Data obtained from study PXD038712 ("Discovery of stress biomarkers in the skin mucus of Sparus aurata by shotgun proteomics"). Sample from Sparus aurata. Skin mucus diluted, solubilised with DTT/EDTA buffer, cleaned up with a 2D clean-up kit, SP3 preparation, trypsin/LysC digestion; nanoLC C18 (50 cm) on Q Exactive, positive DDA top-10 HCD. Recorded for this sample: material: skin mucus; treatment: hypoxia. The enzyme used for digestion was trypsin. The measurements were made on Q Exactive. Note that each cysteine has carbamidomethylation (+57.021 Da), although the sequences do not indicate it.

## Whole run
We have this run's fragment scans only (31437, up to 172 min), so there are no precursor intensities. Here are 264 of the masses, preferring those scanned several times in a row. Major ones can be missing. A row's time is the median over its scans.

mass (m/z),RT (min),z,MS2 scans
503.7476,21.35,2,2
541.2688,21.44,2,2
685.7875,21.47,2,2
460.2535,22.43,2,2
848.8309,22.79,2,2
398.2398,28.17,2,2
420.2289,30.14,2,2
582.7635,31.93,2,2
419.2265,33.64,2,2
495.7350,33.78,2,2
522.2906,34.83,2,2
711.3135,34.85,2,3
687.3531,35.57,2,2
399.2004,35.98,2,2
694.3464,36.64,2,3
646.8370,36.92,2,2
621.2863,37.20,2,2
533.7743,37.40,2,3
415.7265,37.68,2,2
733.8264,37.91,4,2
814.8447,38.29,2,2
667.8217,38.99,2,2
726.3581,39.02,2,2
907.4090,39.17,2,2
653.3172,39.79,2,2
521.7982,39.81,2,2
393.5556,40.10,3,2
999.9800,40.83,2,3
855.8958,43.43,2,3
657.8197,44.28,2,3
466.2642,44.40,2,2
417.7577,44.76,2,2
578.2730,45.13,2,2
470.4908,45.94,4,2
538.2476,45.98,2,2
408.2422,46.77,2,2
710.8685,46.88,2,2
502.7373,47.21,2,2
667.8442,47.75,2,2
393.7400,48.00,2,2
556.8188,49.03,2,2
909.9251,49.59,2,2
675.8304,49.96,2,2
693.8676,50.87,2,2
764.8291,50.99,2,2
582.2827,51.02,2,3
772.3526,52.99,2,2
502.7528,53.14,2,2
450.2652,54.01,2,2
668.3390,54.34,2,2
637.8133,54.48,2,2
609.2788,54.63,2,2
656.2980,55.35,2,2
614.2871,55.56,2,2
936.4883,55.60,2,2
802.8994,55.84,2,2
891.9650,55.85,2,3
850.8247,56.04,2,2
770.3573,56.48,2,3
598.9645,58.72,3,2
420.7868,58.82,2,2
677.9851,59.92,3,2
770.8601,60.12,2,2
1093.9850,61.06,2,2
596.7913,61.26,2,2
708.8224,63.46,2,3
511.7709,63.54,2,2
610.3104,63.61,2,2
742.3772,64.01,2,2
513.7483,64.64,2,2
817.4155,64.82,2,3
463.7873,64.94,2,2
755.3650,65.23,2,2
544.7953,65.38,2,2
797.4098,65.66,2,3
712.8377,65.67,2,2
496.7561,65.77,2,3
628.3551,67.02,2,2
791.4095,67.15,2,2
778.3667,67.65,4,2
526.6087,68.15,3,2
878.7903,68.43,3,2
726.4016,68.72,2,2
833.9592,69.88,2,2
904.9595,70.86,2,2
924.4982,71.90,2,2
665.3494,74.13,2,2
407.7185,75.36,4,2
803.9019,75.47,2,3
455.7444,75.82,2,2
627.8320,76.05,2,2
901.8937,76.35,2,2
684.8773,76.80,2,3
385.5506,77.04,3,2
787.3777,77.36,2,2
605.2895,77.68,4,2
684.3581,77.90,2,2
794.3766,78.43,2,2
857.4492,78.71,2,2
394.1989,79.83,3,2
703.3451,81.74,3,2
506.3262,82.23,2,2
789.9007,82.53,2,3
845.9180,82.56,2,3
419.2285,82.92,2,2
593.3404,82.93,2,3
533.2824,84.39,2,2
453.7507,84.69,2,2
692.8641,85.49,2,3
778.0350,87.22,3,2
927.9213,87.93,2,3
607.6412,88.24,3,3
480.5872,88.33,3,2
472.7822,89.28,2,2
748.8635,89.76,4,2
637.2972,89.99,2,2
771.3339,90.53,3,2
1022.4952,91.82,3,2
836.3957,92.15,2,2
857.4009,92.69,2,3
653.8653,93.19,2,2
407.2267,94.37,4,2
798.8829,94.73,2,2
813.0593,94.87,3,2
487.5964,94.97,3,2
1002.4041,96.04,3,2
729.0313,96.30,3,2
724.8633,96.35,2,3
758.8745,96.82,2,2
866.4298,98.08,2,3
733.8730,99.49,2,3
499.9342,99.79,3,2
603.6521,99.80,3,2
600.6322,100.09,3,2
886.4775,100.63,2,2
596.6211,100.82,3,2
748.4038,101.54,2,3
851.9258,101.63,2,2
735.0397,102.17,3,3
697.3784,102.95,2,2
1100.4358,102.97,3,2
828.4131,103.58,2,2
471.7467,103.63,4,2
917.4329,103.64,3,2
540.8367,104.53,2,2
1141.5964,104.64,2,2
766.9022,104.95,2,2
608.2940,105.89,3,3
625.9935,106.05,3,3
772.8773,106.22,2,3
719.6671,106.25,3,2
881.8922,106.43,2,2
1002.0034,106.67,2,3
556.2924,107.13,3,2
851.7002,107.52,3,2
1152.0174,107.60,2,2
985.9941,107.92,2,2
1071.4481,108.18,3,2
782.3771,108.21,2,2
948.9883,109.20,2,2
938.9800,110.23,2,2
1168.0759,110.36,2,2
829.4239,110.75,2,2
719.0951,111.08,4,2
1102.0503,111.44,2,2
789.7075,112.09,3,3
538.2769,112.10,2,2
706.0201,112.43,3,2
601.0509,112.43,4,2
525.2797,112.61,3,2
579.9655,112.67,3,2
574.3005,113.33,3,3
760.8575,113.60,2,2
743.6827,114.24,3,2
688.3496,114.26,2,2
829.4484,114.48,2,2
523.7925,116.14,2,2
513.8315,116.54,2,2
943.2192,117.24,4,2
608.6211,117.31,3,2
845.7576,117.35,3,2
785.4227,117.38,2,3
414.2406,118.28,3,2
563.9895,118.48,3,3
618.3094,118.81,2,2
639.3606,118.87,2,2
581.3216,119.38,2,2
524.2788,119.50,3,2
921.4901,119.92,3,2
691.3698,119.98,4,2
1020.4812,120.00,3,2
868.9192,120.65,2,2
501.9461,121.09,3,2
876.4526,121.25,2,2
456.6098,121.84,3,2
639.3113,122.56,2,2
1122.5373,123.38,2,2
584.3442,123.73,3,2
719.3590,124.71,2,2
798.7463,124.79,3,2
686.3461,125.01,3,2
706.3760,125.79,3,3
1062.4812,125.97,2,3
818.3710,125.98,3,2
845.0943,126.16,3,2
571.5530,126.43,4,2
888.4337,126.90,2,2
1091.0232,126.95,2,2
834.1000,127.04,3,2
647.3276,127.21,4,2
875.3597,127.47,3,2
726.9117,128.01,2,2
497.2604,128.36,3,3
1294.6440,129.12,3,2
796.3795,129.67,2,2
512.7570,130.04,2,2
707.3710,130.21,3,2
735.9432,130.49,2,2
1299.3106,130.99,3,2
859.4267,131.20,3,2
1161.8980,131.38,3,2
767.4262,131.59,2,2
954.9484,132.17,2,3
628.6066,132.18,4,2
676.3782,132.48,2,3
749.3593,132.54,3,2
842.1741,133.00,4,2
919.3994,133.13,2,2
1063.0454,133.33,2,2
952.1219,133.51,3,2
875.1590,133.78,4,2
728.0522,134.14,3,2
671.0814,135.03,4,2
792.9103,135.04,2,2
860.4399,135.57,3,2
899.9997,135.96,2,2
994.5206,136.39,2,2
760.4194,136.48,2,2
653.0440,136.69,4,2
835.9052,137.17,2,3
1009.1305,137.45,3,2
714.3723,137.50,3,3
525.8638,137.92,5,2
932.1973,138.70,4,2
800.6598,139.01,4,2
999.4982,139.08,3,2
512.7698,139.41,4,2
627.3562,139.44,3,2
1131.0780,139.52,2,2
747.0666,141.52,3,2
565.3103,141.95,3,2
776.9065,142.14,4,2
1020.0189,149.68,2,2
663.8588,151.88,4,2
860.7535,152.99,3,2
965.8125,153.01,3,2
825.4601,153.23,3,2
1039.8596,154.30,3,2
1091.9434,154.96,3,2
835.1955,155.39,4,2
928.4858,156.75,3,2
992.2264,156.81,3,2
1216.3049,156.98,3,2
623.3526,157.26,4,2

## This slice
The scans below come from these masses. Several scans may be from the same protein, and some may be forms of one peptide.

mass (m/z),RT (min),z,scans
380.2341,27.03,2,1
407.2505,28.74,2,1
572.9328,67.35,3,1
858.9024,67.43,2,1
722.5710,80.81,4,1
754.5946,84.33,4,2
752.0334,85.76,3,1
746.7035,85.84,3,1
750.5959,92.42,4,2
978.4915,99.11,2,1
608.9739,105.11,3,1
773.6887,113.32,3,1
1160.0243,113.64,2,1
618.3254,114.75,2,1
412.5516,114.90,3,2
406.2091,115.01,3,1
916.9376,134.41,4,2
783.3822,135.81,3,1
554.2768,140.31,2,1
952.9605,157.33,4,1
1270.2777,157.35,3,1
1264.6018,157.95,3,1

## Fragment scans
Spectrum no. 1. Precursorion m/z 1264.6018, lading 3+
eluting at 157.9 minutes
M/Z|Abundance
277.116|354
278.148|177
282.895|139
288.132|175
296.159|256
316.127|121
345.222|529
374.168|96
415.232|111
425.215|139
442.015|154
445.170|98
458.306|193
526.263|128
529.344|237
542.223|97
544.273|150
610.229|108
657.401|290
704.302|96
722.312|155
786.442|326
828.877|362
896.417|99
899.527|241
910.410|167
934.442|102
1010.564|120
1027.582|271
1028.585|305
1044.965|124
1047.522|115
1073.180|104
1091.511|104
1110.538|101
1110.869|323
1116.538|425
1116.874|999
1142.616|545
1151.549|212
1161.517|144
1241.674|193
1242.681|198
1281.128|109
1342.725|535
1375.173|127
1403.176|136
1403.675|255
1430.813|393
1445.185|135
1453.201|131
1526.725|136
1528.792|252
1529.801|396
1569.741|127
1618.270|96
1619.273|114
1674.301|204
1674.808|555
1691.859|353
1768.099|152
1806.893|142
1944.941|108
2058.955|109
Peptide call: (pyro)-QGFEPPTFTGWFLGWNHDYWTVDQLEQAIGRL 0.99
From: Gelsolin (GSN, A0A671U3D8)
Assigned peaks: internal-PPT-H2O (278.148) | a3 (288.132) | internal-PPT (296.159) | b3 (316.127) | y3 (345.222) | internal-FEP (374.168) | b4 (445.170) | y4 (458.306) | y5 (529.344) | b5 (542.223) | internal-PPTFT (544.273) | y6 (657.401) | b7-H2O (722.312) | y7 (786.442) | y8 (899.527) | y9-NH3 (1010.564) | y9 (1027.582) | y9 13C (1028.585) | y10 (1142.616) | y11 (1241.674) | y11 13C (1242.681) | y21^2+ (1281.128) | y12 (1342.725) | y24^2+ (1453.201) | y25^2+ (1526.725) | y13 (1528.792) | y13 13C (1529.801) | y28^2+ (1674.301) | y28^2+ 13C (1674.808) | y14 (1691.859) | y15 (1806.893)

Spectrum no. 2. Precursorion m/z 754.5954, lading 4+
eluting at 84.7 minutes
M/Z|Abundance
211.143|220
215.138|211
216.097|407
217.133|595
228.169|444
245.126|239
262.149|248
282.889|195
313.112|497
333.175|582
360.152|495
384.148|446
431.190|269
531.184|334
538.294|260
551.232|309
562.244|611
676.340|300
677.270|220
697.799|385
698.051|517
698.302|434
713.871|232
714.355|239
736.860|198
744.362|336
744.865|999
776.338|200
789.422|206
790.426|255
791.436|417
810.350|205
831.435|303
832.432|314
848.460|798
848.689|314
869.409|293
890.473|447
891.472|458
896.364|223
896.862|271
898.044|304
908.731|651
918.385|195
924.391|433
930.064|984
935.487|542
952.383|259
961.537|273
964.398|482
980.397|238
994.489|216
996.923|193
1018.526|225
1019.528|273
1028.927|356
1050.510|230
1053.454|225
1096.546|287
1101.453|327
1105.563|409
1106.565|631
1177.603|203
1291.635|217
Peptide call: KVPFDASTLHQSDAM(ox)AAQHGMVDGGDGEK 0.90
From: Gelsolin (GSN, A0A671U3D8)
Assigned peaks: b2-NH3 (211.143) | b2 (228.169) | y3 (333.175) | internal-PFD (360.152) | internal-PFDA (431.190) | y11^2+ (551.232) | y6 (562.244) | y7 (677.270) | y27^4+ (697.799) | y27^4+ 13C (698.051) | y27^4+ 13C2 (698.302) | y8 (776.338) | y24^3+ (810.350) | y25^3+ (848.689) | y18^2+ (896.364) | y18^2+ 13C (896.862) | y27^3+ (930.064) | y10 (964.398) | y20-CH4SO^2+ (996.923) | y20^2+ (1028.927) | y11 (1101.453)

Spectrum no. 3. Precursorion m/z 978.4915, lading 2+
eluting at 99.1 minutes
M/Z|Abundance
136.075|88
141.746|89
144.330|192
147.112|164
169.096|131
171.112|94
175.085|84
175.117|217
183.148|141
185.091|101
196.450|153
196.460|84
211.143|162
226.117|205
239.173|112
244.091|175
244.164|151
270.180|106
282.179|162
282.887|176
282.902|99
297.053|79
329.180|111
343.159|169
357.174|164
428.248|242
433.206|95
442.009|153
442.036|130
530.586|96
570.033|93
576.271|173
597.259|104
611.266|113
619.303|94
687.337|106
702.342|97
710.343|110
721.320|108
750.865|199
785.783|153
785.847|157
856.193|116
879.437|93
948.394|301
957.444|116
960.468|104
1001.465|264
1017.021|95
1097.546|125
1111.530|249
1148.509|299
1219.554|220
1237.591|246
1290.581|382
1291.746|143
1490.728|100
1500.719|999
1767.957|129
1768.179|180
Peptide call: VADGLPLAASIQEDEQSGR 0.99
From: SEC22 homolog B, vesicle trafficking protein a (SEC22B, A0A671X3Y2)
Assigned peaks: b2 (171.112) | y1 (175.117) | internal-ADG (244.091) | internal-PLA (282.179) | internal-SIQ (329.180) | b4 (343.159) | internal-ADGL (357.174) | y5 (576.271) | y13^2+ (702.342) | y14^2+ (750.865) | y8 (948.394) | y10 (1148.509) | y11 (1219.554) | y12 (1290.581) | y14 (1500.719)

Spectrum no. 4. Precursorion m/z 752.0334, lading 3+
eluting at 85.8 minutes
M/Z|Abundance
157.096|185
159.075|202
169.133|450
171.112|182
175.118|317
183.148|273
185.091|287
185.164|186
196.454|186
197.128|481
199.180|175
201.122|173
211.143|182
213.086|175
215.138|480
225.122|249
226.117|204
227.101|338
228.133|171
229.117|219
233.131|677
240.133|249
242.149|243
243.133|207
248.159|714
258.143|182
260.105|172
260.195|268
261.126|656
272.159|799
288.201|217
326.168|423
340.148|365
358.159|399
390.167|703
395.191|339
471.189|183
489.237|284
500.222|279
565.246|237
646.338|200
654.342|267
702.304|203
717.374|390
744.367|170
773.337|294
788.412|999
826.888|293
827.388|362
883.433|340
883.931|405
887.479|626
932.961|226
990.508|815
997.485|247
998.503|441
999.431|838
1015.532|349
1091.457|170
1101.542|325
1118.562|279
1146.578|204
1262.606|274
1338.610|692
Peptide call: M(ox)LEVLGEKPELPEAHSDDTK 0.99
From: Gelsolin (GSN, A0A671U3D8)
Assigned peaks: b2-CH4SO (197.128) | a2 (233.131) | y2 (248.159) | b2 (261.126) | b3-CH4SO (326.168) | b3 (390.167) | b4 (489.237) | y9^2+ (500.222) | y5 (565.246) | y6 (702.304) | y7 (773.337) | y15^2+ (826.888) | y15^2+ 13C (827.388) | y16^2+ (883.433) | y16^2+ 13C (883.931) | y17^2+ (932.961) | y18^2+ (997.485) | y9 (999.431) | y12 (1338.610)

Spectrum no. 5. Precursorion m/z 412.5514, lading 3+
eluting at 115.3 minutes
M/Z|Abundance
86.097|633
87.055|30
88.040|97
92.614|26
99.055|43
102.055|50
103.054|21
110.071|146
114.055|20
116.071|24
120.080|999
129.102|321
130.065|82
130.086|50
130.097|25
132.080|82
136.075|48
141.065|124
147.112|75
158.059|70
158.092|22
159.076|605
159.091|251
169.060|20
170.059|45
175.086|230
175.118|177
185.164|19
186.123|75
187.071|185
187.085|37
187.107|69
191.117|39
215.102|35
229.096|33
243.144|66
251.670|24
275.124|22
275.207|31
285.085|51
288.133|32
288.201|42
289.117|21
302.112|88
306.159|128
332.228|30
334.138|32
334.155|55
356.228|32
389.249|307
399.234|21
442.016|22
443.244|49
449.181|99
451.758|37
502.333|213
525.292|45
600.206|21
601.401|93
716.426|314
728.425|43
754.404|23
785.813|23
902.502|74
Peptide call: DAFWDVLGGKK 0.99
From: Gelsolin (GSN, A0A671U3D8)
Assigned peaks: imm. L/I (86.097) | a1 (88.040) | imm. F (120.080) | y1-H2O (129.102) | y1-NH3 (130.086) | y1 (147.112) | a2 (159.076) | imm. W (159.091) | b2-H2O (169.060) | internal-GK (186.123) | b2 (187.071) | internal-DV-CO (187.107) | internal-DV (215.102) | internal-GGK (243.144) | y5^2+ (251.670) | y2 (275.207) | internal-WD (302.112) | internal-FW-CO (306.159) | y3 (332.228) | b3 (334.138) | internal-FW (334.155) | internal-LGGK (356.228) | y4 (389.249) | y8-NH3^2+ (443.244) | internal-FWD (449.181) | y8^2+ (451.758) | y5 (502.333) | y9^2+ (525.292) | y6 (601.401) | y7 (716.426) | y8 (902.502)

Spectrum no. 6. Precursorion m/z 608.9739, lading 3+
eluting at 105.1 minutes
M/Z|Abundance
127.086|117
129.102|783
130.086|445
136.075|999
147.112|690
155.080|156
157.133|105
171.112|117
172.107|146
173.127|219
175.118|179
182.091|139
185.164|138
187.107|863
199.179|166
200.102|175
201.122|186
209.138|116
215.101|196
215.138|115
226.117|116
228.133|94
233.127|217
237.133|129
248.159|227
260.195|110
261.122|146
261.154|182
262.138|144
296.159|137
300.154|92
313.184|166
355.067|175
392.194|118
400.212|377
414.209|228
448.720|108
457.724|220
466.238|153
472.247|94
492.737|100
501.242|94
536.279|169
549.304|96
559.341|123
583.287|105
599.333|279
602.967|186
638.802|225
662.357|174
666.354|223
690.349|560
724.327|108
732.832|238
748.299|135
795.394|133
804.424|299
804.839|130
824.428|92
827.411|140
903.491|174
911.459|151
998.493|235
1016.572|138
Peptide call: SIRDFAHSSFQMGLTK 0.99
From: Isocitrate dehydrogenase [NADP] (IDH1, A0A671YFF8)
Assigned peaks: y1-H2O (129.102) | y1-NH3 (130.086) | y1 (147.112) | a2 (173.127) | b2 (201.122) | y2 (248.159) | b7^2+ (414.209) | b8-H2O^2+ (448.720) | b8^2+ (457.724) | b4 (472.247) | b9^2+ (501.242) | y5 (549.304) | prec-H2O^3+ (602.967) | b11^2+ (638.802) | a6 (662.357) | b6 (690.349) | b13-NH3^2+ (724.327) | b13^2+ (732.832) | y7 (824.428) | b7 (827.411) | y8 (911.459) | y9 (998.493)

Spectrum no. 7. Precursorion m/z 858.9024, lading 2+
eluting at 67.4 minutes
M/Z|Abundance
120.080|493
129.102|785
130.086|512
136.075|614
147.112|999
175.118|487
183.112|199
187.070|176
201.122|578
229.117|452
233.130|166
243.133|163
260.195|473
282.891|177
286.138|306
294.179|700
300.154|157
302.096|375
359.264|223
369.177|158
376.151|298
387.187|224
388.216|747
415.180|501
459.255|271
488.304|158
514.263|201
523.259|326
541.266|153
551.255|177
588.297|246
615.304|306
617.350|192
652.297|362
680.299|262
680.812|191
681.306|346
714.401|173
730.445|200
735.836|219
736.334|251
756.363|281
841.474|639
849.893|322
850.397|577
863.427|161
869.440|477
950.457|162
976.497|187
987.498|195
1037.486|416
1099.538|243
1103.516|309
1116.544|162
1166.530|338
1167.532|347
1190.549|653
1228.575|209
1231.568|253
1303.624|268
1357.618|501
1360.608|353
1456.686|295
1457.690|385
Peptide call: EVQGHESSTFTGYFK 0.90
From: Gelsolin (GSN, A0A671U3D8)
Assigned peaks: imm. F (120.080) | y1-H2O (129.102) | y1-NH3 (130.086) | imm. Y (136.075) | y1 (147.112) | a2 (201.122) | b2 (229.117) | y2 (294.179) | y4 (514.263) | a5 (523.259) | b5 (551.255) | y5 (615.304) | y11^2+ (652.297) | b6 (680.299) | y12^2+ (680.812) | y13-H2O^2+ (735.836) | y13-H2O^2+ 13C (736.334) | prec-H2O^2+ (849.893) | prec-H2O^2+ 13C (850.397) | y7 (863.427) | y8 (950.457) | y9 (1037.486) | y10 (1166.530) | y10 13C (1167.532) | y12 (1360.608)

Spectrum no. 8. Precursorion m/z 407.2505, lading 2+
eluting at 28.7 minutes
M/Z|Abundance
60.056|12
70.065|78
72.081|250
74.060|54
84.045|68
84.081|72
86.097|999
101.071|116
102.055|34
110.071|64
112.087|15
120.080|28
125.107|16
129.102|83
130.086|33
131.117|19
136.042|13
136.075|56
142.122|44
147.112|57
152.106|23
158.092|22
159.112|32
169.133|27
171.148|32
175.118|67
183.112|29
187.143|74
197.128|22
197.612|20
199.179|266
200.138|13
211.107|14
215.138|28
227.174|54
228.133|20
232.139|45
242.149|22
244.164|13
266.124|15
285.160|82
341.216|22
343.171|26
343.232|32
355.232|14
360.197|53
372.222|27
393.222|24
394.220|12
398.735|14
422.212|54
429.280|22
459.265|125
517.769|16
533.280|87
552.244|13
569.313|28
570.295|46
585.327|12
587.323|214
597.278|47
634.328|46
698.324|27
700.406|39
Peptide call: LLQVQGR 0.99
From: Gelsolin (GSN, A0A671U3D8)
Assigned peaks: imm. V (72.081) | imm. Q-NH3 (84.045) | imm. L/I (86.097) | imm. Q (101.071) | imm. R-NH3 (112.087) | y1-NH3 (158.092) | y1 (175.118) | a2 (199.179) | internal-QV-CO (200.138) | b2 (227.174) | internal-QV (228.133) | y2 (232.139) | internal-LQ (242.149) | internal-LQV (341.216) | y3-NH3 (343.171) | b3 (355.232) | y3 (360.197) | prec-NH3^2+ (398.735) | y4 (459.265) | y5-NH3 (570.295) | y5 (587.323) | y6 (700.406)

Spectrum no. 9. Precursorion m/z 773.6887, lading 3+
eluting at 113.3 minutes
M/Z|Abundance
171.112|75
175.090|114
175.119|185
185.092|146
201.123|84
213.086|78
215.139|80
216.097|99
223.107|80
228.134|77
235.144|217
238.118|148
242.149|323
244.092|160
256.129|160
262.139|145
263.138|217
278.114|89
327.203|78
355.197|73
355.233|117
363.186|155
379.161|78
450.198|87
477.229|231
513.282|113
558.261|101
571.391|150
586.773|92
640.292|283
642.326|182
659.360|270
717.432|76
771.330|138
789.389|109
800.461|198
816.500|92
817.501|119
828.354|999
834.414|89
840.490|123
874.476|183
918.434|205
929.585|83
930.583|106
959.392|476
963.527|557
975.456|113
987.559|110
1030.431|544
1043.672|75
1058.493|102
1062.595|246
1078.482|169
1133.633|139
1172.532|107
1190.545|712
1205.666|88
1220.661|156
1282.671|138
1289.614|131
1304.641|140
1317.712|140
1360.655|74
Peptide call: YVIHEFEGTGGVAMGMYNTDK 0.99
From: Isocitrate dehydrogenase [NADP] (IDH1, A0A671YFF8)
Assigned peaks: internal-VA (171.112) | internal-NT (216.097) | internal-GVA (228.134) | a2 (235.144) | y2 (262.139) | b2 (263.138) | internal-YN (278.114) | y3 (363.186) | internal-YNT (379.161) | y4 (477.229) | b4 (513.282) | b10-H2O^2+ (558.261) | b11-H2O^2+ (586.773) | y5 (640.292) | b5 (642.326) | y6 (771.330) | b6 (789.389) | y7 (828.354) | b7 (918.434) | y8 (959.392) | b8 (975.456) | y9 (1030.431) | b9-H2O (1058.493) | y20^2+ (1078.482) | b11-H2O (1172.532) | b11 (1190.545) | b12 (1289.614) | b13 (1360.655)

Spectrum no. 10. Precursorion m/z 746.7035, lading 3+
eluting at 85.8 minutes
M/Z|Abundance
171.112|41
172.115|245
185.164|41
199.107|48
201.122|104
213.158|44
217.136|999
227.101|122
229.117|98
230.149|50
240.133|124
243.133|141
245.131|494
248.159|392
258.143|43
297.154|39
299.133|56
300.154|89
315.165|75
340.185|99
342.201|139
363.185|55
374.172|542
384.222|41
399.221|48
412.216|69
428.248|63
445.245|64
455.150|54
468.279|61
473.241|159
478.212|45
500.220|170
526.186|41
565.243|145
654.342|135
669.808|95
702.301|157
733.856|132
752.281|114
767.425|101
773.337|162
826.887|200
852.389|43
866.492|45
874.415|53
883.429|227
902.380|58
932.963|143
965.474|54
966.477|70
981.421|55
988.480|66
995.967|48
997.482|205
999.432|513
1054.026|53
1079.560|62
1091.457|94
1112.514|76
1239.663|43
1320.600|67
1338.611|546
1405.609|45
Compared with scan 4, this peptide measures about 15.99 Da lighter. Shared peaks include scan 4's y7, y9, y9^2+, y12, y15^2+, y16^2+, y17^2+ and y18^2+. Moved by the same mass: scan 4's b2 to 245.131, b3 to 374.172, b4 to 473.241.
Peptide call: MLEVLGEKPELPEAHSDDTK 0.99
From: Gelsolin (GSN, A0A671U3D8)
Assigned peaks: internal-LG (171.112) | internal-VL-CO (185.164) | internal-PE-CO (199.107) | internal-EV-CO (201.122) | internal-VL (213.158) | a2 (217.136) | internal-PE (227.101) | internal-EV (229.117) | y2-H2O (230.149) | internal-EK-H2O (240.133) | internal-LE (243.133) | b2 (245.131) | y2 (248.159) | internal-EK (258.143) | internal-GEK-H2O (297.154) | internal-LGE (300.154) | internal-GEK (315.165) | internal-PEL (340.185) | internal-LEV (342.201) | y3 (363.185) | b3 (374.172) | internal-EVLG (399.221) | internal-GEKP (412.216) | internal-LGEK (428.248) | a4 (445.245) | internal-HSDD (455.150) | internal-KPEL (468.279) | b4 (473.241) | y4 (478.212) | y9^2+ (500.220) | y5 (565.243) | y12^2+ (669.808) | y6 (702.301) | y13^2+ (733.856) | y7 (773.337) | y15^2+ (826.887) | y16^2+ (883.429) | y8 (902.380) | y17^2+ (932.963) | y9-H2O (981.421) | y18-H2O^2+ (988.480) | b18^2+ (995.967) | y18^2+ (997.482) | y9 (999.432) | y19^2+ (1054.026) | y10 (1112.514) | b11 (1239.663) | y12-H2O (1320.600) | y12 (1338.611)

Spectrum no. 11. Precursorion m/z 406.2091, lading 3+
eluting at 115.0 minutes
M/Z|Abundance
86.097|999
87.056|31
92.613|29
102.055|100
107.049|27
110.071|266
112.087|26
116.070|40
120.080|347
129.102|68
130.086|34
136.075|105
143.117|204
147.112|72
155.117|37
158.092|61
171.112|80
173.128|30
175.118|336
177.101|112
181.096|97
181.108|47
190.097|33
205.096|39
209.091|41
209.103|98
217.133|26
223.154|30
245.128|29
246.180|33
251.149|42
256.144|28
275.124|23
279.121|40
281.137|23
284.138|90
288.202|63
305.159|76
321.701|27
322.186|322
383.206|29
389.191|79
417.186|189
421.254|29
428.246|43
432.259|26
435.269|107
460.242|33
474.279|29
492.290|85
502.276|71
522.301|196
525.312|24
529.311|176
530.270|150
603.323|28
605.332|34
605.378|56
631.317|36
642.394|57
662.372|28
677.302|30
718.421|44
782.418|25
Peptide call: EPAHLM(ox)SLFR 0.99
From: Gelsolin (GSN, A0A671U3D8)
Assigned peaks: imm. L/I (86.097) | a1 (102.055) | imm. H (110.071) | imm. R-NH3 (112.087) | imm. F (120.080) | y1-NH3 (158.092) | y1 (175.118) | internal-AH-CO (181.108) | b2-H2O (209.091) | internal-AH (209.103) | internal-HL-CO (223.154) | internal-HL (251.149) | y2-NH3 (305.159) | y2 (322.186) | b4-H2O (417.186) | y7-CH4SO^2+ (428.246) | y3 (435.269) | y7^2+ (460.242) | y4 (522.301) | b5-H2O (530.270) | b6-CH4SO (631.317) | b6-H2O (677.302) | y6-CH4SO (718.421) | y6 (782.418)

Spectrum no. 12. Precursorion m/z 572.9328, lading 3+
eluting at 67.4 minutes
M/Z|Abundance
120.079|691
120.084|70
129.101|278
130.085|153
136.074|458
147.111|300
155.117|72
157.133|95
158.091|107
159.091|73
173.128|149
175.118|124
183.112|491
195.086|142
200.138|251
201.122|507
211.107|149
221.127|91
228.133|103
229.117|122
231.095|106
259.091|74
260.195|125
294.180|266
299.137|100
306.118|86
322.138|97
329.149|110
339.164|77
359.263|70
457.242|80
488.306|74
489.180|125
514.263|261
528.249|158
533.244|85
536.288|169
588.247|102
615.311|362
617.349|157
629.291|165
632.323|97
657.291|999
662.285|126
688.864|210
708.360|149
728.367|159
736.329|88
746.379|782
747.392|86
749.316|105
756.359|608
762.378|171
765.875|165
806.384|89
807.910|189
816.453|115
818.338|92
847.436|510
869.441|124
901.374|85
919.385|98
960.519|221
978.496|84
Same neutral mass as scan 7, at another charge and at about the same time. Shared peaks include scan 7's b2, y1, y2, y4 and y5.
Peptide call: EVQGHESSTFTGYFK 0.99
From: Gelsolin (GSN, A0A671U3D8)
Assigned peaks: imm. F (120.079) | y1-H2O (129.101) | y1-NH3 (130.085) | imm. Y (136.074) | y1 (147.111) | a2 (201.122) | b2-H2O (211.107) | b2 (229.117) | y2 (294.180) | internal-TGY (322.138) | b3-H2O (339.164) | y3 (457.242) | y4 (514.263) | b5-H2O (533.244) | y5 (615.311) | b6-H2O (662.285) | y13-NH3^2+ (736.329) | b7-H2O (749.316) | y6 (762.378)

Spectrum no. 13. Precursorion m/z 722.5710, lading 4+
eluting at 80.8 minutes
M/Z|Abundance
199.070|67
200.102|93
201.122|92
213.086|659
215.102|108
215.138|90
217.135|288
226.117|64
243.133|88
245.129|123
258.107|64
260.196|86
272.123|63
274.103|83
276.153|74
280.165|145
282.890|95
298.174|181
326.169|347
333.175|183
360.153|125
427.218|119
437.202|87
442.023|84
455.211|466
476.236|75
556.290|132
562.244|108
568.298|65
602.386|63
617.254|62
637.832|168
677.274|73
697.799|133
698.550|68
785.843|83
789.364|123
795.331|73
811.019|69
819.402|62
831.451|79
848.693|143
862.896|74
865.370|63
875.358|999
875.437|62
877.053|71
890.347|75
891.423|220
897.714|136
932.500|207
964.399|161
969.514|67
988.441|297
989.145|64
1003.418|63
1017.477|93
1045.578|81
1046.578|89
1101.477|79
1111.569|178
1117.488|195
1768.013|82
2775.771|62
Against scan 2, this peptide measures about 128.10 Da lighter. Shared peaks include that scan's y3, y6, y7, y10, y25^3+ and y27^4+.
Peptide call: VPFDASTLHQSDAM(ox)AAQHGMVDGGDGEK 0.90
From: Gelsolin (GSN, A0A671U3D8)
Assigned peaks: y2 (276.153) | y3 (333.175) | y6 (562.244) | y7 (677.274) | y27^4+ (697.799) | b15-NH3^2+ (785.843) | y16^2+ (795.331) | y25^3+ (848.693) | y9-NH3 (890.347) | y26^3+ (897.714) | y10 (964.399)

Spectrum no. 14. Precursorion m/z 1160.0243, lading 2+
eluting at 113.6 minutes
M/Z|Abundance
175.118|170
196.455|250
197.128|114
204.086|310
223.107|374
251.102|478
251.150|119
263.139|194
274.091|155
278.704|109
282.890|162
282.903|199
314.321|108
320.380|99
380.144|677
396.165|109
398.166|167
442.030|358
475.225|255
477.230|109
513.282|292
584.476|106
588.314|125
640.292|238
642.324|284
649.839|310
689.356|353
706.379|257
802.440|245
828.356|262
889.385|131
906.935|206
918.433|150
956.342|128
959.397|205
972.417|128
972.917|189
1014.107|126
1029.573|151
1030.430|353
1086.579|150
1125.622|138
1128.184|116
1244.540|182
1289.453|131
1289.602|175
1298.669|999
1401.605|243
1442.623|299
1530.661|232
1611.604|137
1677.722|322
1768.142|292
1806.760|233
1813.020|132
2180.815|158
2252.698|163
The same neutral mass as scan 9, at another charge and at about the same time. The peaks in common include scan 9's b5, b7, b12, y4, y5, y7, y8 and y9.
Peptide call: YVIHEFEGTGGVAMGMYNTDK 0.99
From: Isocitrate dehydrogenase [NADP] (IDH1, A0A671YFF8)
Assigned peaks: b2 (263.139) | y4 (477.230) | b4 (513.282) | y5 (640.292) | b5 (642.324) | y7 (828.356) | b7 (918.433) | y8 (959.397) | y18^2+ (972.417) | y18^2+ 13C (972.917) | y9 (1030.430) | b12 (1289.602) | y14 (1401.605) | y15 (1530.661) | y16 (1677.722) | y17 (1806.760)

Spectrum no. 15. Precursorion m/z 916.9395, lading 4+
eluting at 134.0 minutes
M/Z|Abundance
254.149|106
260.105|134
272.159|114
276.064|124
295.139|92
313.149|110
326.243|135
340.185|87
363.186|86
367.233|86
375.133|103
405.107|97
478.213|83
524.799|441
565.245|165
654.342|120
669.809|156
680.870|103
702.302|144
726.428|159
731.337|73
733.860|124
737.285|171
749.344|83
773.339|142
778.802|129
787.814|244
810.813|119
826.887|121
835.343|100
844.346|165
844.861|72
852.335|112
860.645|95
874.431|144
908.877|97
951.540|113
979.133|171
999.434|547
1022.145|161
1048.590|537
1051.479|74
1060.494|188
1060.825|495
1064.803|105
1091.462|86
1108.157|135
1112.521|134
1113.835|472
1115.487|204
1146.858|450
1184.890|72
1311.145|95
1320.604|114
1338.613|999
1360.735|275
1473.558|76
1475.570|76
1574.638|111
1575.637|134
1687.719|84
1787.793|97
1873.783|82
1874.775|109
Against scan 10, this peptide measures about 1426.64 Da heavier. The peaks in common include that scan's y6, y7, y9, y10, y12, y12^2+, y13^2+ and y15^2+.
Peptide call: LLVCDEGEEPERMLEVLGEKPELPEAHSDDTK 0.90
From: Gelsolin (GSN, A0A671U3D8)
Assigned peaks: internal-VC (260.105) | internal-CD (276.064) | b3 (326.243) | internal-PEL (340.185) | y3 (363.186) | internal-VCD (375.133) | internal-CDE (405.107) | y4 (478.213) | y5 (565.245) | y12^2+ (669.809) | y6 (702.302) | y13^2+ (733.860) | y7 (773.339) | y15^2+ (826.887) | y16-H2O^2+ (874.431) | y26^3+ (979.133) | y9 (999.434) | y27^3+ (1022.145) | y28^3+ (1060.494) | y28^3+ 13C (1060.825) | y10 (1112.521) | y29^3+ (1113.835) | y30^3+ (1146.858) | y12-H2O (1320.604) | y12 (1338.613)

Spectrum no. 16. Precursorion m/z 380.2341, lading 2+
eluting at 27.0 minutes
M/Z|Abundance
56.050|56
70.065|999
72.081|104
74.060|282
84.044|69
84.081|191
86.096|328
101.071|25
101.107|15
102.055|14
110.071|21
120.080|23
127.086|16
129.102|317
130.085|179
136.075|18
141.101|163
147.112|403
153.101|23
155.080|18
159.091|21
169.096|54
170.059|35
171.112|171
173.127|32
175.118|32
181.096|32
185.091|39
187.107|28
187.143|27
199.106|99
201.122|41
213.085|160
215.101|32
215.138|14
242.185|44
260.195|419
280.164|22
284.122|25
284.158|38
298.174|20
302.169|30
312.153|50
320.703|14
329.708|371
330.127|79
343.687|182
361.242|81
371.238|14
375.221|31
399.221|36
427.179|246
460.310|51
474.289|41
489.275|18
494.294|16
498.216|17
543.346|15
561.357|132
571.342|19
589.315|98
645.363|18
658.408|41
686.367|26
Peptide call: TPTVTIK 0.99
From: Gelsolin (GSN, A0A671U3D8)
Assigned peaks: imm. P (70.065) | imm. V (72.081) | a1 (74.060) | imm. K-NH3 (84.081) | imm. L/I (86.096) | imm. K (101.107) | y1-H2O (129.102) | y1-NH3 (130.085) | y1 (147.112) | a2 (171.112) | internal-TV-CO (173.127) | b2-H2O (181.096) | internal-TI-CO (187.143) | b2 (199.106) | internal-TV (201.122) | internal-TI (215.138) | y2-H2O (242.185) | y2 (260.195) | internal-PTV-H2O (280.164) | internal-TVT-H2O (284.158) | internal-PTV (298.174) | internal-TVT (302.169) | y6-H2O^2+ (320.703) | y6^2+ (329.708) | y3 (361.242) | b4 (399.221) | y4 (460.310) | y5-H2O (543.346) | y5 (561.357) | y6 (658.408)

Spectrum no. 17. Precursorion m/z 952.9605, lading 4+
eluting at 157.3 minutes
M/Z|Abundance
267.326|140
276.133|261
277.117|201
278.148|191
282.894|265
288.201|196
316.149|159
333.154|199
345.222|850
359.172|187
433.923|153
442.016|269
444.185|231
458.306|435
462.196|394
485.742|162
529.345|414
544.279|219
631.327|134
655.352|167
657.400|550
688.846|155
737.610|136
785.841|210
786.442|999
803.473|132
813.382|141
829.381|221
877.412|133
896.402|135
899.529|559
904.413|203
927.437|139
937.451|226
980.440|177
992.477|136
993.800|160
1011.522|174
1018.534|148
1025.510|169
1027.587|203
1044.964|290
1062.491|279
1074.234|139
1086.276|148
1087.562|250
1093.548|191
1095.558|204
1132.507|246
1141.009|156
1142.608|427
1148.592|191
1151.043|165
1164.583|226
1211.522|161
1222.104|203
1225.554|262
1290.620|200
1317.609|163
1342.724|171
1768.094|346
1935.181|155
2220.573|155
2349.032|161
Compared with scan 1, the neutral mass is about 17.03 Da heavier. Recurring here: that scan's y4, y5, y6, y7, y8, y9, y10 and y12. Moved by the same mass: scan 1's b3 to 333.154, b4 to 462.196.
Peptide call: QGFEPPTFTGWFLGWNHDYWTVDQLEQAIGRL 0.99
From: Gelsolin (GSN, A0A671U3D8)
Assigned peaks: internal-FE (277.117) | y2 (288.201) | internal-TVD (316.149) | b3 (333.154) | y3 (345.222) | b4-H2O (444.185) | y4 (458.306) | b4 (462.196) | y5 (529.345) | y6 (657.400) | y7 (786.442) | y8 (899.529) | b8 (904.413) | y9 (1027.587) | b10 (1062.491) | b19^2+ (1141.009) | y10 (1142.608) | y19^2+ (1151.043) | y12 (1342.724)

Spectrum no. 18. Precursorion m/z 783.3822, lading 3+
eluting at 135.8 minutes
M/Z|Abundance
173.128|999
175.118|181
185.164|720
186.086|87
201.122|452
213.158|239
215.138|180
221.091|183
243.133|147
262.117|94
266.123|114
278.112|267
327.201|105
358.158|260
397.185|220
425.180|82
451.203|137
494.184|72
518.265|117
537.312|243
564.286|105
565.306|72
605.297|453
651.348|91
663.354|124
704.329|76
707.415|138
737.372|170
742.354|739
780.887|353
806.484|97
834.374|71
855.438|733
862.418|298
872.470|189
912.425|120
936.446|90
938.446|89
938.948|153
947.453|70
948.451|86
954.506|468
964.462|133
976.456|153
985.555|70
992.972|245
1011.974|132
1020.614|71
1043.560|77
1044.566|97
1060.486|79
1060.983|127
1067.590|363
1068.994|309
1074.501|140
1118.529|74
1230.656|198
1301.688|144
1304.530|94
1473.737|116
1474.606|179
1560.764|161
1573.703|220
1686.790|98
Peptide call: SLYGGFYSGDAYLVLHSTQNR 0.99
From: Gelsolin (GSN, A0A671U3D8)
Assigned peaks: a2 (173.128) | y1 (175.118) | internal-LV-CO (185.164) | b2 (201.122) | internal-LV (213.158) | internal-YG (221.091) | internal-GGF (262.117) | internal-YGG (278.112) | internal-YGGF (425.180) | y4 (518.265) | y5 (605.297) | y11^2+ (651.348) | y13^2+ (737.372) | y6 (742.354) | y14^2+ (780.887) | y7 (855.438) | y15^2+ (862.418) | y8 (954.506) | y17^2+ (964.462) | y18^2+ (992.972) | y9 (1067.590) | y19^2+ (1074.501) | y10 (1230.656) | y11 (1301.688) | y13 (1473.737) | y14 (1560.764)

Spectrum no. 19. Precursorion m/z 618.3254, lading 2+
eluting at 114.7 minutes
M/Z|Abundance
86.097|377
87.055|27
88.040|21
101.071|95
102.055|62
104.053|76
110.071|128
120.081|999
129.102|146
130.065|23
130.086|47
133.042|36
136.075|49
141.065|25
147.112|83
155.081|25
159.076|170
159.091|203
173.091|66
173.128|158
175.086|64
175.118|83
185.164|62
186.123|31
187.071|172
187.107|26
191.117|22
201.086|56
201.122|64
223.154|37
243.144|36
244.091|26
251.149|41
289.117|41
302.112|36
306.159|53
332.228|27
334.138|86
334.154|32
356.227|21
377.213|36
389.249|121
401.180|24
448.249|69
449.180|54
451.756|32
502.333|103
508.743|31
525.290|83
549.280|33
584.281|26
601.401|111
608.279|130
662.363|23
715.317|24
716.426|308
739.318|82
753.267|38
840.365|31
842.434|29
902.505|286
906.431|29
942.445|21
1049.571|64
The same neutral mass as scan 5, at another charge. Recurring here: that scan's y3, y4, y5, y6, y7, y8, y8^2+ and y9^2+.
Peptide call: DAFWDVLGGKK 0.99
From: Gelsolin (GSN, A0A671U3D8)
Assigned peaks: imm. L/I (86.097) | a1 (88.040) | imm. F (120.081) | y1-H2O (129.102) | y1-NH3 (130.086) | y1 (147.112) | a2 (159.076) | imm. W (159.091) | internal-GK (186.123) | b2 (187.071) | internal-GGK (243.144) | internal-WD (302.112) | internal-FW-CO (306.159) | y3 (332.228) | b3 (334.138) | internal-FW (334.154) | internal-LGGK (356.227) | y4 (389.249) | internal-WDV (401.180) | internal-FWD (449.180) | y8^2+ (451.756) | y5 (502.333) | y9^2+ (525.290) | y6 (601.401) | y7 (716.426) | y8 (902.505) | y9 (1049.571)

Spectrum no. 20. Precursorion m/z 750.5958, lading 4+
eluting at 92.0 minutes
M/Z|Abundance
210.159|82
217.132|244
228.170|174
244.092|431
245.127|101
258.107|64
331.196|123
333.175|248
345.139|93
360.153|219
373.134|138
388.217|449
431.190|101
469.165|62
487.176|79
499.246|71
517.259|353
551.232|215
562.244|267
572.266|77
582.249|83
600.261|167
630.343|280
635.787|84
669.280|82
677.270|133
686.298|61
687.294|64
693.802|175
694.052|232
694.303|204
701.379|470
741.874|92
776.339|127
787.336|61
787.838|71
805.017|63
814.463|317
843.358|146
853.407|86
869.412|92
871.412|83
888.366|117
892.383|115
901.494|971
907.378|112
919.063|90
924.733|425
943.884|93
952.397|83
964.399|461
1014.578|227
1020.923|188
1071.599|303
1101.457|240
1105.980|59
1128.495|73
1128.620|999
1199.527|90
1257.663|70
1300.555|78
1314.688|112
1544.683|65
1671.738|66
Relative to scan 2, this peptide measures about 16.00 Da lighter. The peaks in common include scan 2's b2, y3, y6, y7, y8, y10, y11 and y11^2+. Moved by the same mass, divided by the ion's charge: that scan's y18^2+ to 888.366, y20^2+ to 1020.923, y24^3+ to 805.017, y25^3+ to 843.358, y27^3+ to 924.733.
Peptide call: KVPFDASTLHQSDAMAAQHGMVDGGDGEK 0.99
From: Gelsolin (GSN, A0A671U3D8)
Assigned peaks: b2-H2O (210.159) | b2 (228.170) | y3 (333.175) | internal-PFD (360.153) | internal-PFDA (431.190) | y11^2+ (551.232) | y6 (562.244) | y7 (677.270) | y14^2+ (686.298) | y27^4+ (693.802) | y27^4+ 13C (694.052) | y27^4+ 13C2 (694.303) | y8 (776.339) | y16^2+ (787.336) | y16^2+ 13C (787.838) | y24^3+ (805.017) | y25^3+ (843.358) | y18^2+ (888.366) | y26^3+ (892.383) | y9 (907.378) | y27^3+ (924.733) | y19-NH3^2+ (943.884) | y19^2+ (952.397) | y10 (964.399) | y20^2+ (1020.923) | y11 (1101.457) | y13 (1300.555)

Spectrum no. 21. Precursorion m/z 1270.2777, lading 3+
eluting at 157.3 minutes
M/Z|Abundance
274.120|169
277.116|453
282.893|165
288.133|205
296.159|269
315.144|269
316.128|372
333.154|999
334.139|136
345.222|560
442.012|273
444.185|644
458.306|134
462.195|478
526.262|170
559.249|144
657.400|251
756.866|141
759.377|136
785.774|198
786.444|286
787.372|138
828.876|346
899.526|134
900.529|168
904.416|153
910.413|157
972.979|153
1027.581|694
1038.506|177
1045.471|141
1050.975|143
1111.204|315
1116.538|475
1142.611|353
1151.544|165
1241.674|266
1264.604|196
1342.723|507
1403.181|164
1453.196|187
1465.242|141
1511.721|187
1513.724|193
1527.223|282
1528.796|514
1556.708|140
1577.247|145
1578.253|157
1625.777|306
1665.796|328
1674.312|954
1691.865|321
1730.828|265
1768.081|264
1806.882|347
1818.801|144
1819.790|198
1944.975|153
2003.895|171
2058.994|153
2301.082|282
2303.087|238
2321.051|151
Same neutral mass as scan 17, in a different charge state and at about the same time. The peaks in common include that scan's y3, y4, y6, y7, y8, y9, y10 and y12.
Peptide call: QGFEPPTFTGWFLGWNHDYWTVDQLEQAIGRL 0.99
From: Gelsolin (GSN, A0A671U3D8)
Assigned peaks: internal-FE (277.116) | internal-WT (288.133) | internal-PPT (296.159) | b3-H2O (315.144) | b3-NH3 (316.128) | b3 (333.154) | internal-GFE (334.139) | y3 (345.222) | b4-H2O (444.185) | y4 (458.306) | b4 (462.195) | b5 (559.249) | y6 (657.400) | y7 (786.444) | y8 (899.526) | b8 (904.416) | y9 (1027.581) | y10 (1142.611) | y11 (1241.674) | prec-NH3^3+ (1264.604) | y12 (1342.723) | y24^2+ (1453.196) | y13 (1528.796) | y26^2+ (1577.247) | y27^2+ (1625.777) | y28-NH3^2+ (1665.796) | y28^2+ (1674.312) | y14 (1691.865) | y15 (1806.882) | y19 (2301.082)

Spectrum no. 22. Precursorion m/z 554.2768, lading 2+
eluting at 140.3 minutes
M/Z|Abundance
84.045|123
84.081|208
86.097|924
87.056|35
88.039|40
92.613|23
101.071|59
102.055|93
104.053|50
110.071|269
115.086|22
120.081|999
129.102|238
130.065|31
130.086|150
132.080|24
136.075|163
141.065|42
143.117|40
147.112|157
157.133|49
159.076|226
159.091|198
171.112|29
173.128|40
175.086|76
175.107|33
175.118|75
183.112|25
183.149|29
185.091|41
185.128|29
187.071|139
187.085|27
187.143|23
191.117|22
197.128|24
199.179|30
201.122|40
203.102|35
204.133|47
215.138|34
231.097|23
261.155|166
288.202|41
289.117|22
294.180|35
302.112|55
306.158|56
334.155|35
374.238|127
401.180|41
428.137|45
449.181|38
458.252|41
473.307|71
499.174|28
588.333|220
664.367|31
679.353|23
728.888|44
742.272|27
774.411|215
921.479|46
Compared with scan 5, this peptide measures about 128.09 Da lighter. Recurring here: that scan's b2 and y1. Shifted by that mass: that scan's y3 to 204.133 (y2 here), y4 to 261.155 (y3 here), y5 to 374.238 (y4 here), y6 to 473.307 (y5 here), y7 to 588.333 (y6 here).
Peptide call: DAFWDVLGGK 0.99
From: Gelsolin (GSN, A0A671U3D8)
Assigned peaks: imm. K-NH3 (84.081) | imm. L/I (86.097) | a1 (88.039) | imm. F (120.081) | y1-H2O (129.102) | y1-NH3 (130.086) | internal-LG-CO (143.117) | y1 (147.112) | a2 (159.076) | imm. W (159.091) | internal-LG (171.112) | b2 (187.071) | y2 (204.133) | y3 (261.155) | internal-WD (302.112) | internal-FW-CO (306.158) | internal-FW (334.155) | y4 (374.238) | internal-WDV (401.180) | internal-FWD (449.181) | y5 (473.307) | y6 (588.333) | y7 (774.411) | y8 (921.479)

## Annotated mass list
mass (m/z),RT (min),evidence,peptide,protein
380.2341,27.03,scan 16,TPTVTIK,GSN
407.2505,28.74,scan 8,LLQVQGR,GSN
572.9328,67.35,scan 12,EVQGHESSTFTGYFK,GSN
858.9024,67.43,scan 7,EVQGHESSTFTGYFK,GSN
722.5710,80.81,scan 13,VPFDASTLHQSDAM(ox)AAQHGMVDGGDGEK,GSN
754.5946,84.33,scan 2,KVPFDASTLHQSDAM(ox)AAQHGMVDGGDGEK,GSN
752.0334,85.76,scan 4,M(ox)LEVLGEKPELPEAHSDDTK,GSN
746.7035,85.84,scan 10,MLEVLGEKPELPEAHSDDTK,GSN
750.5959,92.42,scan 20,KVPFDASTLHQSDAMAAQHGMVDGGDGEK,GSN
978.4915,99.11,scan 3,VADGLPLAASIQEDEQSGR,SEC22B
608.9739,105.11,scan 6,SIRDFAHSSFQMGLTK,IDH1
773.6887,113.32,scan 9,YVIHEFEGTGGVAMGMYNTDK,IDH1
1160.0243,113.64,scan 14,YVIHEFEGTGGVAMGMYNTDK,IDH1
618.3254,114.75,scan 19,DAFWDVLGGKK,GSN
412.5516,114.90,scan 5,DAFWDVLGGKK,GSN
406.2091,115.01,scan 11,EPAHLM(ox)SLFR,GSN
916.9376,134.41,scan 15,LLVCDEGEEPERMLEVLGEKPELPEAHSDDTK,GSN
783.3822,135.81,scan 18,SLYGGFYSGDAYLVLHSTQNR,GSN
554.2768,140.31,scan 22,DAFWDVLGGK,GSN
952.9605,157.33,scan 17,QGFEPPTFTGWFLGWNHDYWTVDQLEQAIGRL,GSN
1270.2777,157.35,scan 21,QGFEPPTFTGWFLGWNHDYWTVDQLEQAIGRL,GSN
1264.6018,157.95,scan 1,(pyro)-QGFEPPTFTGWFLGWNHDYWTVDQLEQAIGRL,GSN

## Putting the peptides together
- Scans 1, 2, 4, 5, 7, 8, 10, 11, 12, 13, 15, 16, 17, 18, 19, 20, 21 and 22: 12 peptides of Gelsolin (GSN, A0A671U3D8). These scans cover residues 85-105, 149-163, 190-196, 259-290, 424-452, 536-545, 644-654 and 746-784 of its 784 residues.
- Scans 6, 9 and 14: 2 peptides of Isocitrate dehydrogenase [NADP] (IDH1, A0A671YFF8). These scans cover residues 172-208 of its 420 residues.